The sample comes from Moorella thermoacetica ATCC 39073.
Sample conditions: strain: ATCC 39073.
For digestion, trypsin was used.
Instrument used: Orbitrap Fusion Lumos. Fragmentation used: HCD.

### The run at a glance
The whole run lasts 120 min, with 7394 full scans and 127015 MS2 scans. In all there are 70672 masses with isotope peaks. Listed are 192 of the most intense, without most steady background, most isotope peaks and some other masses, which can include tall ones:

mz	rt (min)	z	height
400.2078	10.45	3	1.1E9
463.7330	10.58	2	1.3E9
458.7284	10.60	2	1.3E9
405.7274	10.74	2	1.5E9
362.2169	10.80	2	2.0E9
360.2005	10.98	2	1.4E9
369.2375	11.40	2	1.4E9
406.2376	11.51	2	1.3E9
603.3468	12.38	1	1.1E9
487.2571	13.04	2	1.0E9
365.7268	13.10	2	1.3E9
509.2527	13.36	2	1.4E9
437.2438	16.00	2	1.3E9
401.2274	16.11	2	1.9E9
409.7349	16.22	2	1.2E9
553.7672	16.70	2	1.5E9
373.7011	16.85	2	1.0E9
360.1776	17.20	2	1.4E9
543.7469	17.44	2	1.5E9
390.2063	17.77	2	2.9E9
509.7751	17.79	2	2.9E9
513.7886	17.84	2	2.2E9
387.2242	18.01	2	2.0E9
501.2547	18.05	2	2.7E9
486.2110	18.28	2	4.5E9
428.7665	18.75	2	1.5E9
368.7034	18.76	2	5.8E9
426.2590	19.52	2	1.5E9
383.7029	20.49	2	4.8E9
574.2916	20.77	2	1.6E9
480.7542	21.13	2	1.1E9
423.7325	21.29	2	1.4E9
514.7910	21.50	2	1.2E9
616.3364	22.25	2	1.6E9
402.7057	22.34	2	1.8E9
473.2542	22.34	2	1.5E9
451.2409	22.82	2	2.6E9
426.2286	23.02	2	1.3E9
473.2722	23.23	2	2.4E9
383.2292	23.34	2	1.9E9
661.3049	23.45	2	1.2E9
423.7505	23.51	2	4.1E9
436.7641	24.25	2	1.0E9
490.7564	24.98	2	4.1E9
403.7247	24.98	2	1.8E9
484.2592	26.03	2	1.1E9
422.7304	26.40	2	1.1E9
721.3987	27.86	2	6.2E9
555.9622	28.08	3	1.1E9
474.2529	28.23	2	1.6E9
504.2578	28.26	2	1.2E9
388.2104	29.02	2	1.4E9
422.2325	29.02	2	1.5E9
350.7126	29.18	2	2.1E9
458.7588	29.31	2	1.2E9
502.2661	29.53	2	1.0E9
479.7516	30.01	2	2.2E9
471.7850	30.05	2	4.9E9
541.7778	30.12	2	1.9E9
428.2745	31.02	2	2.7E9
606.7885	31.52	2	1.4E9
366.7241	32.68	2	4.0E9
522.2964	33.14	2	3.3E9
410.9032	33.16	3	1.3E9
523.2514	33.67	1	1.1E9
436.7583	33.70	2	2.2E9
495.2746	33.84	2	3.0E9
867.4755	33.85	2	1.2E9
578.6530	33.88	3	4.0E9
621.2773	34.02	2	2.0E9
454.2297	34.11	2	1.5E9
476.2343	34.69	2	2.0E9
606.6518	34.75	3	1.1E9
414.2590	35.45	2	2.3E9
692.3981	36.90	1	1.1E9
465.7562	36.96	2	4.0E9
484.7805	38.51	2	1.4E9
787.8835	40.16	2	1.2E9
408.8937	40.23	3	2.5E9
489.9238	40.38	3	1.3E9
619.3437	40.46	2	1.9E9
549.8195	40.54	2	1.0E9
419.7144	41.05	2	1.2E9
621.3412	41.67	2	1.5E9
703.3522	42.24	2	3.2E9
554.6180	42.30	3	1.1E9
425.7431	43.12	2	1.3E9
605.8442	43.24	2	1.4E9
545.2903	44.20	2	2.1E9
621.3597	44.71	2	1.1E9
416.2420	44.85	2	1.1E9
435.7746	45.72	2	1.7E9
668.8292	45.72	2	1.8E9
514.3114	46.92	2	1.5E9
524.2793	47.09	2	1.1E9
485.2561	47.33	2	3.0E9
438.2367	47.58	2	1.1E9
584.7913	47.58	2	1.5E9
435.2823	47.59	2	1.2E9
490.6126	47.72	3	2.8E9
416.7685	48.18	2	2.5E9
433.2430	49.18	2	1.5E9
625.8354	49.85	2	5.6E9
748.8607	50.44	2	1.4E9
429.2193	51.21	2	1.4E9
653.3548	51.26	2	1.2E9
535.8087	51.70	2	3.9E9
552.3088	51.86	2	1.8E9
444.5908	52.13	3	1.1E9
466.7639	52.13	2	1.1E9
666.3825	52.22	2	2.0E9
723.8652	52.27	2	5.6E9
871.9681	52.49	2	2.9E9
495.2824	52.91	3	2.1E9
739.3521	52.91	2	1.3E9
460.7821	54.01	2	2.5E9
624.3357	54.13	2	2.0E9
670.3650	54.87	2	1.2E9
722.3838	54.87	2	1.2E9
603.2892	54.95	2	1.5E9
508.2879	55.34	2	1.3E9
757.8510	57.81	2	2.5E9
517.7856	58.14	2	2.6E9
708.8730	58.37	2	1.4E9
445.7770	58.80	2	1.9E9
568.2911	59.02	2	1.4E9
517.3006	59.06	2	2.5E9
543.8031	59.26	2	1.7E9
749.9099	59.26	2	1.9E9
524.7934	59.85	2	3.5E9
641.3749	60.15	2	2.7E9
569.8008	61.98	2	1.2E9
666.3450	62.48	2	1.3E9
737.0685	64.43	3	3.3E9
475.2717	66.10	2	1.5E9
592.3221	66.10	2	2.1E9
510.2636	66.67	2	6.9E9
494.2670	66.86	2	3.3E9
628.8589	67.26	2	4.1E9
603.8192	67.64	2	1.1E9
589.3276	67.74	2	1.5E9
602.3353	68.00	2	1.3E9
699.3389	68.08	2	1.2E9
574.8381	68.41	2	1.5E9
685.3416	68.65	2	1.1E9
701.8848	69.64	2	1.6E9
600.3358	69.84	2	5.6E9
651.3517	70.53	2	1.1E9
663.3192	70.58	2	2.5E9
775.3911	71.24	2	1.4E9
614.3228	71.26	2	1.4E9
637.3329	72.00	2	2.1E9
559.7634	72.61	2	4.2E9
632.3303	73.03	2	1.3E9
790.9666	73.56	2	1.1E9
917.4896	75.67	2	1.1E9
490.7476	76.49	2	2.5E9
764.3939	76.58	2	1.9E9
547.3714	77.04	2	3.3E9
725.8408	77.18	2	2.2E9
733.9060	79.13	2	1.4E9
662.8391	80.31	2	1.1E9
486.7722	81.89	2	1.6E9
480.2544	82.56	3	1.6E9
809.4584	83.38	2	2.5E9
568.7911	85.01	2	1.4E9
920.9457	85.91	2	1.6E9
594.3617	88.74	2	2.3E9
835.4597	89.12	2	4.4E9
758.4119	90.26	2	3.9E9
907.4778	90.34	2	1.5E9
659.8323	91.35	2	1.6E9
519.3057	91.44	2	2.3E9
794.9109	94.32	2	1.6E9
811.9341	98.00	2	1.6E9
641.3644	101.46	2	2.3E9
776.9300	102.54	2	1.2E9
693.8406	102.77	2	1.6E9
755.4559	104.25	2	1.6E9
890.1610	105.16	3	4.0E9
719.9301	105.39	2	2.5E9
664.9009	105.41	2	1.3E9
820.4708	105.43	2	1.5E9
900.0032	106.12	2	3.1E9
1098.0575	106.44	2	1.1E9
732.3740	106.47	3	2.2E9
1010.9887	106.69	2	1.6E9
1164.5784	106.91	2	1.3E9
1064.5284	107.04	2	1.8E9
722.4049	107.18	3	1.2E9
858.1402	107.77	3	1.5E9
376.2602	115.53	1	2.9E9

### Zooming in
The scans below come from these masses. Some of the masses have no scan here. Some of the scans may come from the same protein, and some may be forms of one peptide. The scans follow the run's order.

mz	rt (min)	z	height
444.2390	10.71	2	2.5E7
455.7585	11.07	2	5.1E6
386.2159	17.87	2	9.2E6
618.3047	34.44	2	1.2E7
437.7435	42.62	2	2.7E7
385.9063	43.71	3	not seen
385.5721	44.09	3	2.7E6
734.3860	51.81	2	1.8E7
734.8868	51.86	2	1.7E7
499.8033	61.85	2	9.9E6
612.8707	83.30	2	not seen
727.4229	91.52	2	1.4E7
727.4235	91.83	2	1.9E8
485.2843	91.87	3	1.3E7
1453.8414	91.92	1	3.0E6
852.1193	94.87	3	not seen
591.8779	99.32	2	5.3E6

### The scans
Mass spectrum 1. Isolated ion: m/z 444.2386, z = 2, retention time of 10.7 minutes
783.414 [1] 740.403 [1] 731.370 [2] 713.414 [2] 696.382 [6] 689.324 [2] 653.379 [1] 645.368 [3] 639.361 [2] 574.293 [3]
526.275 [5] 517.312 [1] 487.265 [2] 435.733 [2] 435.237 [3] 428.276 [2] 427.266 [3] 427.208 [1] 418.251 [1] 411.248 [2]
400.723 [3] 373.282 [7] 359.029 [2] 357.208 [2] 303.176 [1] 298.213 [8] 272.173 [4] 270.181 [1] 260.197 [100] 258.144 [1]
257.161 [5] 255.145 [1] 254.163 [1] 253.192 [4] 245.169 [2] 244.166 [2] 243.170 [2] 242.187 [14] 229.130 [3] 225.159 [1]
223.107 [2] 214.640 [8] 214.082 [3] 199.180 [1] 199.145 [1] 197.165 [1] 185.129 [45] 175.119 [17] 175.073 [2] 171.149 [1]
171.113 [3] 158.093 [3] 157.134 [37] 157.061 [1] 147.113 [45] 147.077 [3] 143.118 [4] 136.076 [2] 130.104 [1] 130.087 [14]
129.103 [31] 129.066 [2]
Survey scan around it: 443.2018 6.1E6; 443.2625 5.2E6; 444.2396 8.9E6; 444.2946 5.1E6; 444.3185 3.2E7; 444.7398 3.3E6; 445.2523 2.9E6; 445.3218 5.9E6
Annotation:
- y1, 175.119
- y2, 272.173
- y3, 428.276
- y6, 713.414
- y6++, 357.208
- y7++, 400.723
- b2, 175.073
- y1-NH3, 158.093
- y2-H2O, 254.163
- y2-NH3, 255.145
- y3-NH3, 411.248
- y4-NH3, 526.275
- y5-NH3, 639.361
- y6-NH3, 696.382
- y7-NH3, 783.414
- b2-H2O, 157.061
- b3-H2O, 214.082
- a2, 147.077
- prec-H2O++, 435.237
- prec-NH3++, 435.733
Suggested sequence: SSGLDRPR (confidence 90%)
From: Exodeoxyribonuclease 7 large subunit (xseA, Q2RIB5)

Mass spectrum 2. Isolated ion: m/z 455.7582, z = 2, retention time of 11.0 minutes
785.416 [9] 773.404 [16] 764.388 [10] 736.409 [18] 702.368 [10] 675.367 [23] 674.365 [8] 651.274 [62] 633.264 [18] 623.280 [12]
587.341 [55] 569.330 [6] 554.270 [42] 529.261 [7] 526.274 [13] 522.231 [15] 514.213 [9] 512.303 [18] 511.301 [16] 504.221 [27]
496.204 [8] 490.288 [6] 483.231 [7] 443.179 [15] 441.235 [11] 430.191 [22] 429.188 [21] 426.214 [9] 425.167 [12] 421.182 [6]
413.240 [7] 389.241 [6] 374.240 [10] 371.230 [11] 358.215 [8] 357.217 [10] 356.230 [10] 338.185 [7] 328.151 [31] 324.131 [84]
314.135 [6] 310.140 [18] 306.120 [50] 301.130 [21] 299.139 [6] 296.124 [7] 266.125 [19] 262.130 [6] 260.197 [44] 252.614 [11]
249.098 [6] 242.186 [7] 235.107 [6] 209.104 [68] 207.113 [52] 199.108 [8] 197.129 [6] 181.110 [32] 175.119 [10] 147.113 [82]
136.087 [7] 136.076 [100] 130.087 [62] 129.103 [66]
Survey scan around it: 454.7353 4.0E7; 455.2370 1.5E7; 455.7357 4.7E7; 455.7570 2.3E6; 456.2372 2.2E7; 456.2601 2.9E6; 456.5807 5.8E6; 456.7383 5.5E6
Annotation:
- y1, 147.113
- y2, 260.197
- b4, 426.214
- b5, 483.231
- b6, 554.270
- y1-H2O, 129.103
- y1-NH3, 130.087
- y2-H2O, 242.186
- y8-H2O, 736.409
- a6, 526.274
Suggested sequence: RPGDGAPLK (confidence 80%)
From: Exodeoxyribonuclease 7 large subunit (xseA, Q2RIB5), if the peptide is right
Likely co-fragmented peptide: HADPTEIK (2+), giving b2 209.104, b3 324.131, y3 389.241, b4 421.182, y4 490.288, b5 522.231, y5 587.341, b6 651.274, y6 702.368, y7 773.404

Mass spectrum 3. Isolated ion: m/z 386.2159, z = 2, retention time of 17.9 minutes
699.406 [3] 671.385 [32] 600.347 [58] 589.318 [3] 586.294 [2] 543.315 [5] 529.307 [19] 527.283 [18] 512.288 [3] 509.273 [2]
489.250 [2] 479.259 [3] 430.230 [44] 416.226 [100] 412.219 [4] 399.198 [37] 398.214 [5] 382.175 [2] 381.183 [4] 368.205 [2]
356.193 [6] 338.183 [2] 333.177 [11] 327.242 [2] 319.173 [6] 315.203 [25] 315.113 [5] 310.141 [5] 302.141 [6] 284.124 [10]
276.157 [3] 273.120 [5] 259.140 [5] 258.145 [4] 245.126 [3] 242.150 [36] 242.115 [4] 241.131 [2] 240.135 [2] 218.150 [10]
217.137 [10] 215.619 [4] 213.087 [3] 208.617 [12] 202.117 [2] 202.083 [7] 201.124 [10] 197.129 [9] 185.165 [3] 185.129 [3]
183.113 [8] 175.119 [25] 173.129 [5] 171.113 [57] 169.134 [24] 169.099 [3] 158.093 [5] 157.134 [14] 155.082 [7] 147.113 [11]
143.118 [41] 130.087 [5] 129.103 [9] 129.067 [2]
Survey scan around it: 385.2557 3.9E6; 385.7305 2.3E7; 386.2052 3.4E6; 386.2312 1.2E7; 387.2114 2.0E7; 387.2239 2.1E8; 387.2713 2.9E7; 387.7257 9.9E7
Annotation:
- y1, 147.113
- y2, 276.157
- y3, 333.177
- y4, 430.230
- y4++, 215.619
- y5, 543.315
- y1-H2O, 129.103
- y1-NH3, 130.087
- y2-H2O, 258.145
- y4-H2O, 412.219
- a2, 201.124
Suggested sequence: EVLPGEK (confidence 90%)
From: Exodeoxyribonuclease 7 large subunit (xseA, Q2RIB5)
Likely co-fragmented peptide: VAALPGSR (2+), giving b2 171.113, y1 175.119, b3 242.150, y3 319.173, y4 416.226, y5 529.307, y6 600.347, y7 671.385

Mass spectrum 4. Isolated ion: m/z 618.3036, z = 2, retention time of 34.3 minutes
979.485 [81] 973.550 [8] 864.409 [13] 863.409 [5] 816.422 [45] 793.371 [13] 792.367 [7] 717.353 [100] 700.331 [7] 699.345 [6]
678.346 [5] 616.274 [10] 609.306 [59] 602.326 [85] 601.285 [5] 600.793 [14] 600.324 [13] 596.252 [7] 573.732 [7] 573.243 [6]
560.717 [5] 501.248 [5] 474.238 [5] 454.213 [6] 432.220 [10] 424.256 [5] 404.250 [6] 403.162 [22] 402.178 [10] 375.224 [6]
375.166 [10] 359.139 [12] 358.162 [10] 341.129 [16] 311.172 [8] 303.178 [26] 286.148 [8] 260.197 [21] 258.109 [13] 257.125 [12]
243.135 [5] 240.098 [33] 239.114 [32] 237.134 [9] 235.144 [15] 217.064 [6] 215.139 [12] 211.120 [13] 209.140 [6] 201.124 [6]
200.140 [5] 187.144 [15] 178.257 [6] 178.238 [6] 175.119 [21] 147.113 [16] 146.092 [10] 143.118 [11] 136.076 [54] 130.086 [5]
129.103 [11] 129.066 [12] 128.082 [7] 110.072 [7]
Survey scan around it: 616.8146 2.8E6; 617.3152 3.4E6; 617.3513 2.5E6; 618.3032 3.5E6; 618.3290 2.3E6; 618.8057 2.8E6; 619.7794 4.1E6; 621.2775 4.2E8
Annotation:
- y1, 175.119
- y2, 303.178
- y3, 432.220
- y5, 602.326
- y6, 717.353
- y7, 816.422
- y8, 979.485
- b2, 257.125
- y2-NH3, 286.148
- y6-H2O, 699.345
- y6-NH3, 700.331
- b2-H2O, 239.114
- b2-NH3, 240.098
- b3-H2O, 402.178
- b3-NH3, 403.162
- b4-H2O, 501.248
- b5-H2O, 616.274
- int. LE-CO, 215.139
- int. LE, 243.135
- int. EQ, 258.109
- Y immonium, 136.076
Suggested sequence: QQYVDGLEQR (confidence 99%)
From: Exodeoxyribonuclease 7 large subunit (xseA, Q2RIB5)

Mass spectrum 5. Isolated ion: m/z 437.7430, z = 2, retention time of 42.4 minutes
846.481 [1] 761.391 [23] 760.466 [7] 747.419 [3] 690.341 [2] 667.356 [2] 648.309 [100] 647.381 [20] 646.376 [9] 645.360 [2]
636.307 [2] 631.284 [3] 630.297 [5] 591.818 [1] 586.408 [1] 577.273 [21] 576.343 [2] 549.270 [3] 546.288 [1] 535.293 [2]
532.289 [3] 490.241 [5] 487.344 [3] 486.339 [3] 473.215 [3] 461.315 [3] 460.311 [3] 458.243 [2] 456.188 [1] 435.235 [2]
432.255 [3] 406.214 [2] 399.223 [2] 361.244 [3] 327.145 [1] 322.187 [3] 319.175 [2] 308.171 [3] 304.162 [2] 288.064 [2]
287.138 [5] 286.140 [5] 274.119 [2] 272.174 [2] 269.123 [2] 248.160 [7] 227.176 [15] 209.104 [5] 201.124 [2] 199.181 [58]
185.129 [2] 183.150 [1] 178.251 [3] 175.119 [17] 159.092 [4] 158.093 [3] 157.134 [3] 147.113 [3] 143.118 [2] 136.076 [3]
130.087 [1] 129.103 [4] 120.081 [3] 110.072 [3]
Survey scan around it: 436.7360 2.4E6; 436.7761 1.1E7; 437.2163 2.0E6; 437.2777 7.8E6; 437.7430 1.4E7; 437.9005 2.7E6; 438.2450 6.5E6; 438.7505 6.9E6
Annotation:
- y1, 175.119
- y2, 304.162
- y3, 490.241
- y4, 577.273
- y5, 648.309
- y6, 761.391
- b2, 227.176
- y1-NH3, 158.093
- y2-NH3, 287.138
- y3-NH3, 473.215
- y5-H2O, 630.297
- y5-NH3, 631.284
- a2, 199.181
- int. LA-CO, 157.134
- int. LA, 185.129
- int. SW, 274.119
- int. LASW, 458.243
- W immonium, 159.092
Suggested sequence: LLASWER (confidence 99%)
From: Exodeoxyribonuclease 7 large subunit (xseA, Q2RIB5)

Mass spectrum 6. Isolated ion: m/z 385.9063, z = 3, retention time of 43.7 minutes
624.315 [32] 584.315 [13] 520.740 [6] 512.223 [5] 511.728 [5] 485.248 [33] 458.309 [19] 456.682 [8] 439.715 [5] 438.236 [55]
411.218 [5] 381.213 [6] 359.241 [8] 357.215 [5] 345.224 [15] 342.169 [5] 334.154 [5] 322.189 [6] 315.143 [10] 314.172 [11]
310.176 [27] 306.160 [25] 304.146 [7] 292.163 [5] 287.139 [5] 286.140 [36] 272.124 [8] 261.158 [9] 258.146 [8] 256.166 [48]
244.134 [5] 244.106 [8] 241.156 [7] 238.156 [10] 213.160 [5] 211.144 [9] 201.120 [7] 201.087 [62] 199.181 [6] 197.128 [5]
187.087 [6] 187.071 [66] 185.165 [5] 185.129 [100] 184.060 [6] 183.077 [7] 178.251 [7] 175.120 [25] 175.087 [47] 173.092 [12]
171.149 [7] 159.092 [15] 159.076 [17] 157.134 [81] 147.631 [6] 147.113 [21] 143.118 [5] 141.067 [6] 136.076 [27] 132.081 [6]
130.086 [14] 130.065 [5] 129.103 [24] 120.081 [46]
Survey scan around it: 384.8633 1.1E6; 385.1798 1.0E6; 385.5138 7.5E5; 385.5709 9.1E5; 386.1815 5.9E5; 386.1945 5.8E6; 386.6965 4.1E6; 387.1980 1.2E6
Annotation:
- y1, 175.120
- y3, 345.224
- y4, 458.309
- b5, 485.248
- b6, 584.315
Suggested sequence: RGGVDVIIIGR isolated at M+1 (confidence 75%)
From: Exodeoxyribonuclease 7 large subunit (xseA, Q2RIB5), if the peptide is right

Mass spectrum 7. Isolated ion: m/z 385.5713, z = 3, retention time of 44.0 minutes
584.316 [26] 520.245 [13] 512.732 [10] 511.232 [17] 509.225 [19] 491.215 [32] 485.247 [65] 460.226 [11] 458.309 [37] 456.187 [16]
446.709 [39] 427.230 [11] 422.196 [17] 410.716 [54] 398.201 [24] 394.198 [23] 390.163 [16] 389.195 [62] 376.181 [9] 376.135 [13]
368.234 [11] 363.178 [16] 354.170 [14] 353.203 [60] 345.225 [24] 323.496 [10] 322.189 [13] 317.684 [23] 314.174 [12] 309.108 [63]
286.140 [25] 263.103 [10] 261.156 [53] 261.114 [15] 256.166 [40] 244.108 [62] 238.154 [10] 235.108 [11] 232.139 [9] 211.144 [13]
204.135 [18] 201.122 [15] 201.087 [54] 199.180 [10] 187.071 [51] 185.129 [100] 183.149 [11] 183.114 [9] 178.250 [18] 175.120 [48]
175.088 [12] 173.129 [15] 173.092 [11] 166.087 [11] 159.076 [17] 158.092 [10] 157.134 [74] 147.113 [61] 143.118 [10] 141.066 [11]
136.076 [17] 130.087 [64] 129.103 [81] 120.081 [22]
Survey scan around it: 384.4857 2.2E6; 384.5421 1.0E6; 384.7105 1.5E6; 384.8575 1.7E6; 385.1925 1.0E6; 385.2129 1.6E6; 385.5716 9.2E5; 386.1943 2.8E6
Annotation:
- y1, 175.120
- y2, 232.139
- y3, 345.225
- y4, 458.309
- b5, 485.247
- b6, 584.316
- y1-NH3, 158.092
Suggested sequence: RGGVDVIIIGR (confidence 85%)
From: Exodeoxyribonuclease 7 large subunit (xseA, Q2RIB5)

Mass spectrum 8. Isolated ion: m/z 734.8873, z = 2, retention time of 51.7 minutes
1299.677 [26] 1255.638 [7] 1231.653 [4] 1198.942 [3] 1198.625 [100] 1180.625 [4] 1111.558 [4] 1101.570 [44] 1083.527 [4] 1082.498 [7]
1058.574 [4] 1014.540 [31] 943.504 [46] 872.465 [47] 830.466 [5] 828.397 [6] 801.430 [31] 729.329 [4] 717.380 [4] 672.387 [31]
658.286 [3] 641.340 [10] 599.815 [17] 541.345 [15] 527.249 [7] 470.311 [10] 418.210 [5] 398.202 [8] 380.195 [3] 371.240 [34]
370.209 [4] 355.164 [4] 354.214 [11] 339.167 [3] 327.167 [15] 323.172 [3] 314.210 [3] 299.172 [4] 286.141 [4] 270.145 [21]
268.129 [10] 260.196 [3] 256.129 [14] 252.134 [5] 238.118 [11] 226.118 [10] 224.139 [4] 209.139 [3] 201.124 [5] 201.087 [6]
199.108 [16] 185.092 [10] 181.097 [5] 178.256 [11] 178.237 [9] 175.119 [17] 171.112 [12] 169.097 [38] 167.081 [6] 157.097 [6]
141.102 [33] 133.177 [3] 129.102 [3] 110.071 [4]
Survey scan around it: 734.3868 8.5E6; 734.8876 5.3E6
Annotation:
- y1, 175.119
- y3, 371.240
- y4, 470.311
- y5, 541.345
- y6, 672.387
- y7, 801.430
- y8, 872.465
- y9, 943.504
- y10, 1014.540
- y11, 1101.570
- y12, 1198.625
- y12++, 599.815
- y13, 1299.677
- b2, 169.097
- b3, 270.145
- y3-NH3, 354.214
- y12-H2O, 1180.625
- y13-H2O++, 641.340
- b3-H2O, 252.134
- a2, 141.102
- int. PS-CO, 157.097
- int. PS-H2O, 167.081
- int. AV, 171.112
- int. PT-H2O, 181.097
- int. PS, 185.092
- int. PT, 199.108
- int. AE, 201.087
- int. PSA-H2O, 238.118
- int. PSA, 256.129
- int. TPS-H2O, 268.129
- int. TPS, 286.141
- int. PSAA, 327.167
- int. PSAAA, 398.202
- int. PSAAAE, 527.249
Suggested sequence: APTPSAAAEMAVPVR isolated at M+1 (confidence 99%)
From: Exodeoxyribonuclease 7 large subunit (xseA, Q2RIB5)

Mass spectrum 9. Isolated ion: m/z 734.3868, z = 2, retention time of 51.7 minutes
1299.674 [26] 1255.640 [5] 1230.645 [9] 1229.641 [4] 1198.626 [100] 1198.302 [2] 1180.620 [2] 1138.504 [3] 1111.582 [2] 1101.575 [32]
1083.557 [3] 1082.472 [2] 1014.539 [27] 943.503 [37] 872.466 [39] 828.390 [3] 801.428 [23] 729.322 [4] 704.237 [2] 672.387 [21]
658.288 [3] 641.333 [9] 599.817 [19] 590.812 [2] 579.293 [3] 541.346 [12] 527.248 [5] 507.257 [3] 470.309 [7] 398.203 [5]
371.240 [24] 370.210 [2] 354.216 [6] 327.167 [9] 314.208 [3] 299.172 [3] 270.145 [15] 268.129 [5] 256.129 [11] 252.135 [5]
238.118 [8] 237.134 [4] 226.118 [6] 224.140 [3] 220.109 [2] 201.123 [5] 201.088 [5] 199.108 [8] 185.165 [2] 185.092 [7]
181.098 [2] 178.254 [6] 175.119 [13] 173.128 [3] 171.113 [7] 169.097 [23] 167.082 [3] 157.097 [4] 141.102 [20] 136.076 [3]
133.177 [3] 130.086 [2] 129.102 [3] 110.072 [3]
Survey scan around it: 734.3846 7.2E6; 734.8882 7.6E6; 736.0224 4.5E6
Annotation:
- y1, 175.119
- y3, 371.240
- y4, 470.309
- y5, 541.346
- y6, 672.387
- y7, 801.428
- y8, 872.466
- y9, 943.503
- y10, 1014.539
- y11, 1101.575
- y12, 1198.626
- y12++, 599.817
- y13, 1299.674
- b2, 169.097
- b3, 270.145
- y3-NH3, 354.216
- y11-H2O, 1083.557
- y12-H2O, 1180.620
- y12-H2O++, 590.812
- y13-H2O++, 641.333
- b3-H2O, 252.135
- b6-H2O, 507.257
- a2, 141.102
- int. PS-CO, 157.097
- int. PS-H2O, 167.082
- int. AV, 171.113
- int. PT-H2O, 181.098
- int. PS, 185.092
- int. PT, 199.108
- int. AE, 201.088
- int. PSA-H2O, 238.118
- int. PSA, 256.129
- int. PSAA, 327.167
- int. PSAAA, 398.203
- int. PSAAAE, 527.248
Suggested sequence: APTPSAAAEMAVPVR (confidence 99%)
From: Exodeoxyribonuclease 7 large subunit (xseA, Q2RIB5)

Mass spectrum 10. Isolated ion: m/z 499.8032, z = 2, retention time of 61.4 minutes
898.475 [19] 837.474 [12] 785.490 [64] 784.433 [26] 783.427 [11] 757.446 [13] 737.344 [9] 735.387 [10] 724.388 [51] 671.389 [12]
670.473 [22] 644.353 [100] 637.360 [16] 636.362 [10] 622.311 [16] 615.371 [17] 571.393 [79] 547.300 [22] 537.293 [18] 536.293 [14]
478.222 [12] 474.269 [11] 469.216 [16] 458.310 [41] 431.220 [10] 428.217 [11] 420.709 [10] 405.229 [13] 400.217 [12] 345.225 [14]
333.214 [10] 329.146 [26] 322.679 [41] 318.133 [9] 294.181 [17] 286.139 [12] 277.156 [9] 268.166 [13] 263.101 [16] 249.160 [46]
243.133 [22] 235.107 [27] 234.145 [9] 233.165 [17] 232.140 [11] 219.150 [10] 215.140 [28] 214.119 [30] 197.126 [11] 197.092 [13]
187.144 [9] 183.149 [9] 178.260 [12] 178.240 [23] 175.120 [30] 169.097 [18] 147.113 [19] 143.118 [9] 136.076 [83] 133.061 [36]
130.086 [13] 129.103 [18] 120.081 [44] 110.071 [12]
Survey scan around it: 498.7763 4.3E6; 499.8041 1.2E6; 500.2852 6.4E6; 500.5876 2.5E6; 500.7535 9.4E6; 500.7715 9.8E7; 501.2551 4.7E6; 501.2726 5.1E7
Relative to scan 7, this peptide measures about 156.10 Da lighter. Shared peaks include scan 7's y1, y2, y3 and y4. Moved by the same mass: that scan's b5 to 329.146 (b4 here), b6 to 428.217 (b5 here).
Annotation:
- y1, 175.120
- y2, 232.140
- y3, 345.225
- y4, 458.310
- y5, 571.393
- y7, 785.490
- b3, 214.119
- b4, 329.146
- b5, 428.217
- a5, 400.217
Suggested sequence: GGVDVIIIGR (confidence 99%)
From: Exodeoxyribonuclease 7 large subunit (xseA, Q2RIB5)

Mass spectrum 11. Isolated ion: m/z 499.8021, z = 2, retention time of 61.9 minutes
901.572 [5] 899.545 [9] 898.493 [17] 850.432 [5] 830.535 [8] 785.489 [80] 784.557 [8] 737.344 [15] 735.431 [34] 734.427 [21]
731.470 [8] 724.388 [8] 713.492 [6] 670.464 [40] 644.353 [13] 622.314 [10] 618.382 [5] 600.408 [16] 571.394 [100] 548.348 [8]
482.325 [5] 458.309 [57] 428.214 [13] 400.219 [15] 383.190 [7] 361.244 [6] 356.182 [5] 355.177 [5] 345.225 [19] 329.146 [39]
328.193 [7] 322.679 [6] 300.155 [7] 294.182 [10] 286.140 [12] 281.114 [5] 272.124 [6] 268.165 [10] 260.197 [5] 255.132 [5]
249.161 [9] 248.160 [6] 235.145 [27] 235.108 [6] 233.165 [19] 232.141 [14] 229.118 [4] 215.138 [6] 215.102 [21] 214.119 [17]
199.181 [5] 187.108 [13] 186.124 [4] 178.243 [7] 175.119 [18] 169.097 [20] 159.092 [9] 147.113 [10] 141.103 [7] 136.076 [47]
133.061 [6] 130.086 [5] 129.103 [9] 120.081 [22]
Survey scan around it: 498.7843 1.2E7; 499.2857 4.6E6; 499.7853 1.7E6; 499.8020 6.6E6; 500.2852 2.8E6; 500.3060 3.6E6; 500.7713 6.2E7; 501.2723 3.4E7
Same precursor as scan 10 and at about the same time. The peaks in common include scan 10's b4, b5, y1, y2, y3, y4, y5 and y7.
Annotation:
- y1, 175.119
- y2, 232.141
- y3, 345.225
- y4, 458.309
- y5, 571.394
- y6, 670.464
- y7, 785.489
- b3, 214.119
- b4, 329.146
- b5, 428.214
- a3, 186.124
- a5, 400.219
- int. VD-CO, 187.108
- int. VD, 215.102
- int. GVD, 272.124
Suggested sequence: GGVDVIIIGR (confidence 99%)
From: Exodeoxyribonuclease 7 large subunit (xseA, Q2RIB5)

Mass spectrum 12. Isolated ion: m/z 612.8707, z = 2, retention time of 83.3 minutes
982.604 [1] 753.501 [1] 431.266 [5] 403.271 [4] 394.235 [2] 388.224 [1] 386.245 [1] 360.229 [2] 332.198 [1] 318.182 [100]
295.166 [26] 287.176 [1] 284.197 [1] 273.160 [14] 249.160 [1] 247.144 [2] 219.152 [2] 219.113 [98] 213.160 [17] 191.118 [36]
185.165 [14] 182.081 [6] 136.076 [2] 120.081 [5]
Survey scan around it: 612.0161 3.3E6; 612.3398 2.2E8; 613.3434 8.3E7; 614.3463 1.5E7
Annotation:
- y7, 753.501
- y10, 982.604
Suggested sequence: LEAASPLAILAR (confidence 60%)
From: Exodeoxyribonuclease 7 large subunit (xseA, Q2RIB5), if the peptide is right

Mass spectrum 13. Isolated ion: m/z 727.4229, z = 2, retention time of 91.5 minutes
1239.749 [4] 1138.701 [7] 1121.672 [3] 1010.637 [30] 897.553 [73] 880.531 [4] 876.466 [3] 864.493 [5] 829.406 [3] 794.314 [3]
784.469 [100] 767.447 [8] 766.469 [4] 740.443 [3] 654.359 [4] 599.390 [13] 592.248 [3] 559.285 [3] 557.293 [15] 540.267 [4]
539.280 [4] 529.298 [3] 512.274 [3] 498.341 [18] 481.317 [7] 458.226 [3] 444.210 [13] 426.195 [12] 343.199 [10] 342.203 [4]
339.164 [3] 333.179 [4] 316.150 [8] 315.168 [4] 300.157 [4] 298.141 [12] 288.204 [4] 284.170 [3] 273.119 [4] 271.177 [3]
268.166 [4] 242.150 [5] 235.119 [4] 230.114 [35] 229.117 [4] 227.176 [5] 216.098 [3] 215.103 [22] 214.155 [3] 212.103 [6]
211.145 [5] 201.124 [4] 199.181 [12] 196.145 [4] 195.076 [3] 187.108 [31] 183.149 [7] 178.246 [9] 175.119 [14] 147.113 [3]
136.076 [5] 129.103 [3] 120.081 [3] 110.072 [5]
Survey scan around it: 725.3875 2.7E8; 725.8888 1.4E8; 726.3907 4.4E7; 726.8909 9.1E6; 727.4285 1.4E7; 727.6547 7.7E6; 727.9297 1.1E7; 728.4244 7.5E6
Annotation:
- y1, 175.119
- y2, 288.204
- y4, 498.341
- y5, 599.390
- y7, 784.469
- y8, 897.553
- y9, 1010.637
- y10, 1138.701
- y11, 1239.749
- b2, 215.103
- b3, 316.150
- b4, 444.210
- b5, 557.293
- y2-NH3, 271.177
- y4-NH3, 481.317
- y7-NH3, 767.447
- y8-NH3, 880.531
- y10-NH3, 1121.672
- b3-H2O, 298.141
- b4-H2O, 426.195
- b5-H2O, 539.280
- b5-NH3, 540.267
- a2, 187.108
- a5, 529.298
- int. PI-CO, 183.149
- int. LI-CO, 199.181
- int. VT, 201.124
- int. PI, 211.145
- int. TQ-H2O, 212.103
- int. QL-CO, 214.155
- int. LI, 227.176
- int. TQ, 230.114
- int. QL, 242.150
- int. TQL, 343.199
Suggested sequence: DVTQLIGQTPILR (confidence 99%)
From: Cysteine synthase (Moth_1706, Q2RHT1)

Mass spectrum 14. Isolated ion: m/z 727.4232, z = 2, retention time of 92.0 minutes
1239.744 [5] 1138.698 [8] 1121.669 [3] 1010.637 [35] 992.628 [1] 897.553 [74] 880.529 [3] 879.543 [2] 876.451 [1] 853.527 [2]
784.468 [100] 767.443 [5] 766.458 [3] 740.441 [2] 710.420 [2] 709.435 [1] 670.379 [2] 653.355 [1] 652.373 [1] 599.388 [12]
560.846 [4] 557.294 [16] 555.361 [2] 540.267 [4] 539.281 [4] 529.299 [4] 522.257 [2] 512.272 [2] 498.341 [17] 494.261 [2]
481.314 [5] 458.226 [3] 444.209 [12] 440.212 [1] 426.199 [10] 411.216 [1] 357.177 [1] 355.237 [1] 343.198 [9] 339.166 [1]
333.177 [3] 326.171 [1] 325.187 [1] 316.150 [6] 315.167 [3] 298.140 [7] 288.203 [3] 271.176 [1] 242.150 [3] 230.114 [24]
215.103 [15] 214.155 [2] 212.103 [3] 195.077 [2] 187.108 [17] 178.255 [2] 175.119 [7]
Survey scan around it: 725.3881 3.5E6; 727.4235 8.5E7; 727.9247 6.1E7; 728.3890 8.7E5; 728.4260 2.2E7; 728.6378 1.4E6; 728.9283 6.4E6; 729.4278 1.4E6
The same precursor as scan 13. Shared peaks include that scan's y2, y4, y5, y7, y8, y9, y10 and y11.
Annotation:
- y1, 175.119
- y2, 288.203
- y4, 498.341
- y5, 599.388
- y7, 784.468
- y8, 897.553
- y9, 1010.637
- y10, 1138.698
- y11, 1239.744
- b2, 215.103
- b3, 316.150
- b4, 444.209
- b5, 557.294
- b6, 670.379
- y2-NH3, 271.176
- y4-NH3, 481.314
- y6-H2O, 709.435
- y6-NH3, 710.420
- y7-H2O, 766.458
- y7-NH3, 767.443
- y8-H2O, 879.543
- y8-NH3, 880.529
- y9-H2O, 992.628
- y10-NH3, 1121.669
- y10-H2O++, 560.846
- b3-H2O, 298.140
- b4-H2O, 426.199
- b5-H2O, 539.281
- b5-NH3, 540.267
- b6-H2O, 652.373
- b6-NH3, 653.355
- a2, 187.108
- a5, 529.299
- int. TQ-H2O, 212.103
- int. QL-CO, 214.155
- int. TQ, 230.114
- int. QL, 242.150
- int. TQL-H2O, 325.187
- int. TQL, 343.198
- int. QLI, 355.237
Suggested sequence: DVTQLIGQTPILR (confidence 99%)
From: Cysteine synthase (Moth_1706, Q2RHT1)

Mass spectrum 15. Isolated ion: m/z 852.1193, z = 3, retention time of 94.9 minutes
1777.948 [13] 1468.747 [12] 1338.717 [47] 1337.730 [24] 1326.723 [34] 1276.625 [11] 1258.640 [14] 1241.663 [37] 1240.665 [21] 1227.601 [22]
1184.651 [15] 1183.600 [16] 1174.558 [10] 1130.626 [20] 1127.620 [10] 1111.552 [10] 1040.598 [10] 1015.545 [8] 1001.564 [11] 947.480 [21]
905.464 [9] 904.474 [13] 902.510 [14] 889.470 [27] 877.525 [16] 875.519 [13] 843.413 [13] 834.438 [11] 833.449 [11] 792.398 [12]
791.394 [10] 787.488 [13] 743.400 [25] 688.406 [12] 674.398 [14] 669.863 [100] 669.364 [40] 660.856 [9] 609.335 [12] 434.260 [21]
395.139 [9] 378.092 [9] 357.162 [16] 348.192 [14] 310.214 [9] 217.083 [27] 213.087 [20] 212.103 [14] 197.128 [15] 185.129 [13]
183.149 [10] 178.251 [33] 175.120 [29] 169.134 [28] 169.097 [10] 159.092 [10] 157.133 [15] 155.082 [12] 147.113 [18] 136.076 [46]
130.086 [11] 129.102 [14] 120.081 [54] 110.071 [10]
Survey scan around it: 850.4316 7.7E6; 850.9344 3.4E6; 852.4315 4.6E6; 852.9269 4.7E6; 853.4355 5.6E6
Annotation:
- y1, 175.120
- y6, 688.406
- y8, 904.474
- y11, 1227.601
- y14, 1468.747
- y17, 1777.948
- y17++, 889.470
- b2, 185.129
- b3, 348.192
- a2, 157.133
- H immonium, 110.071
- Y immonium, 136.076
Suggested sequence: AIYAC(+57.02)PVPVIAAVGHETDLTLADR isolated at M+2 (confidence 85%)
From: Exodeoxyribonuclease 7 large subunit (xseA, Q2RIB5)

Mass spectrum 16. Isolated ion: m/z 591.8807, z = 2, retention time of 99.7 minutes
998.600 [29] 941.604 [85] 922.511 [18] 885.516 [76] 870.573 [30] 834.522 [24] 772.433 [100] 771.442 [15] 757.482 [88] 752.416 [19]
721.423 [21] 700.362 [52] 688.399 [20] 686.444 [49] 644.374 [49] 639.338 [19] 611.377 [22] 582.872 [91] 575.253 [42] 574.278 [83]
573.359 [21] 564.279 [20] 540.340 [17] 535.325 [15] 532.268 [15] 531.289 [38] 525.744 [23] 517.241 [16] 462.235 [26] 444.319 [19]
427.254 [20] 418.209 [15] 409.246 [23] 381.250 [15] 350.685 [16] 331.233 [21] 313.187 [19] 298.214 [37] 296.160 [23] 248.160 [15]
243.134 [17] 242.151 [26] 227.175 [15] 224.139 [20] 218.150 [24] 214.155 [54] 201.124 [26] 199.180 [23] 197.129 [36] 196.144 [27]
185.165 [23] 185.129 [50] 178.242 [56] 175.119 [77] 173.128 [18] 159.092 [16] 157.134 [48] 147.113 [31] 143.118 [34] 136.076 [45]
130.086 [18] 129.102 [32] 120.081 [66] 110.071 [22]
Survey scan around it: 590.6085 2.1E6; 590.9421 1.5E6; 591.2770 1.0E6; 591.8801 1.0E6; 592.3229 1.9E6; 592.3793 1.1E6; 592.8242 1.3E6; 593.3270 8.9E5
Annotation:
- y1, 147.113
- y2, 218.150
- y3, 331.233
- y4, 444.319
- y5, 573.359
- y6, 686.444
- y7, 757.482
- y8, 870.573
- y9, 941.604
- b2, 242.151
- b3, 313.187
- y1-H2O, 129.102
- y1-NH3, 130.086
- y2-NH3, 201.124
- b2-H2O, 224.139
- b3-NH3, 296.160
- b4-NH3, 409.246
- b7-H2O, 721.423
- a2, 214.155
- prec-H2O++, 582.872
- int. LAL, 298.214
- int. LALE, 427.254
Suggested sequence: QLALALELLAK (confidence 90%)
From: Exodeoxyribonuclease 7 large subunit (xseA, Q2RIB5)

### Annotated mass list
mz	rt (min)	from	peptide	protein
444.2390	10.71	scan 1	SSGLDRPR	xseA
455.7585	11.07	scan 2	RPGDGAPLK (uncertain)	xseA, if the peptide is right
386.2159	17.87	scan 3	EVLPGEK	xseA
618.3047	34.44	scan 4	QQYVDGLEQR	xseA
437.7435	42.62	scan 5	LLASWER	xseA
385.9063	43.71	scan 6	RGGVDVIIIGR isolated at M+1 (uncertain)	xseA, if the peptide is right
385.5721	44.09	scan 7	RGGVDVIIIGR	xseA
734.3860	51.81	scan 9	APTPSAAAEMAVPVR	xseA
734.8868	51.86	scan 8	APTPSAAAEMAVPVR isolated at M+1	xseA
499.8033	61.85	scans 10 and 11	GGVDVIIIGR	xseA
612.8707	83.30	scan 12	LEAASPLAILAR (uncertain)	xseA, if the peptide is right
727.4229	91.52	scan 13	DVTQLIGQTPILR	Cysteine synthase (Q2RHT1)
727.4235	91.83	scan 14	DVTQLIGQTPILR	Cysteine synthase (Q2RHT1)
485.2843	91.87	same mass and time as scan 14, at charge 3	DVTQLIGQTPILR	Cysteine synthase (Q2RHT1)
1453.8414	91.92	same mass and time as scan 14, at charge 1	DVTQLIGQTPILR	Cysteine synthase (Q2RHT1)
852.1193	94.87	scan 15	AIYAC(+57.02)PVPVIAAVGHETDLTLADR isolated at M+2	xseA
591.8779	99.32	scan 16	QLALALELLAK	xseA

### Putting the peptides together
- Scans 1, 3, 4, 5, 7, 8, 9, 10, 11, 15 and 16: 9 peptides of Exodeoxyribonuclease 7 large subunit (xseA, Q2RIB5). These scans cover residues 183-204, 223-246, 252-266, 301-308, 315-331 and 377-383 of its 402 residues. Scans 2, 6 and 12 may belong here too.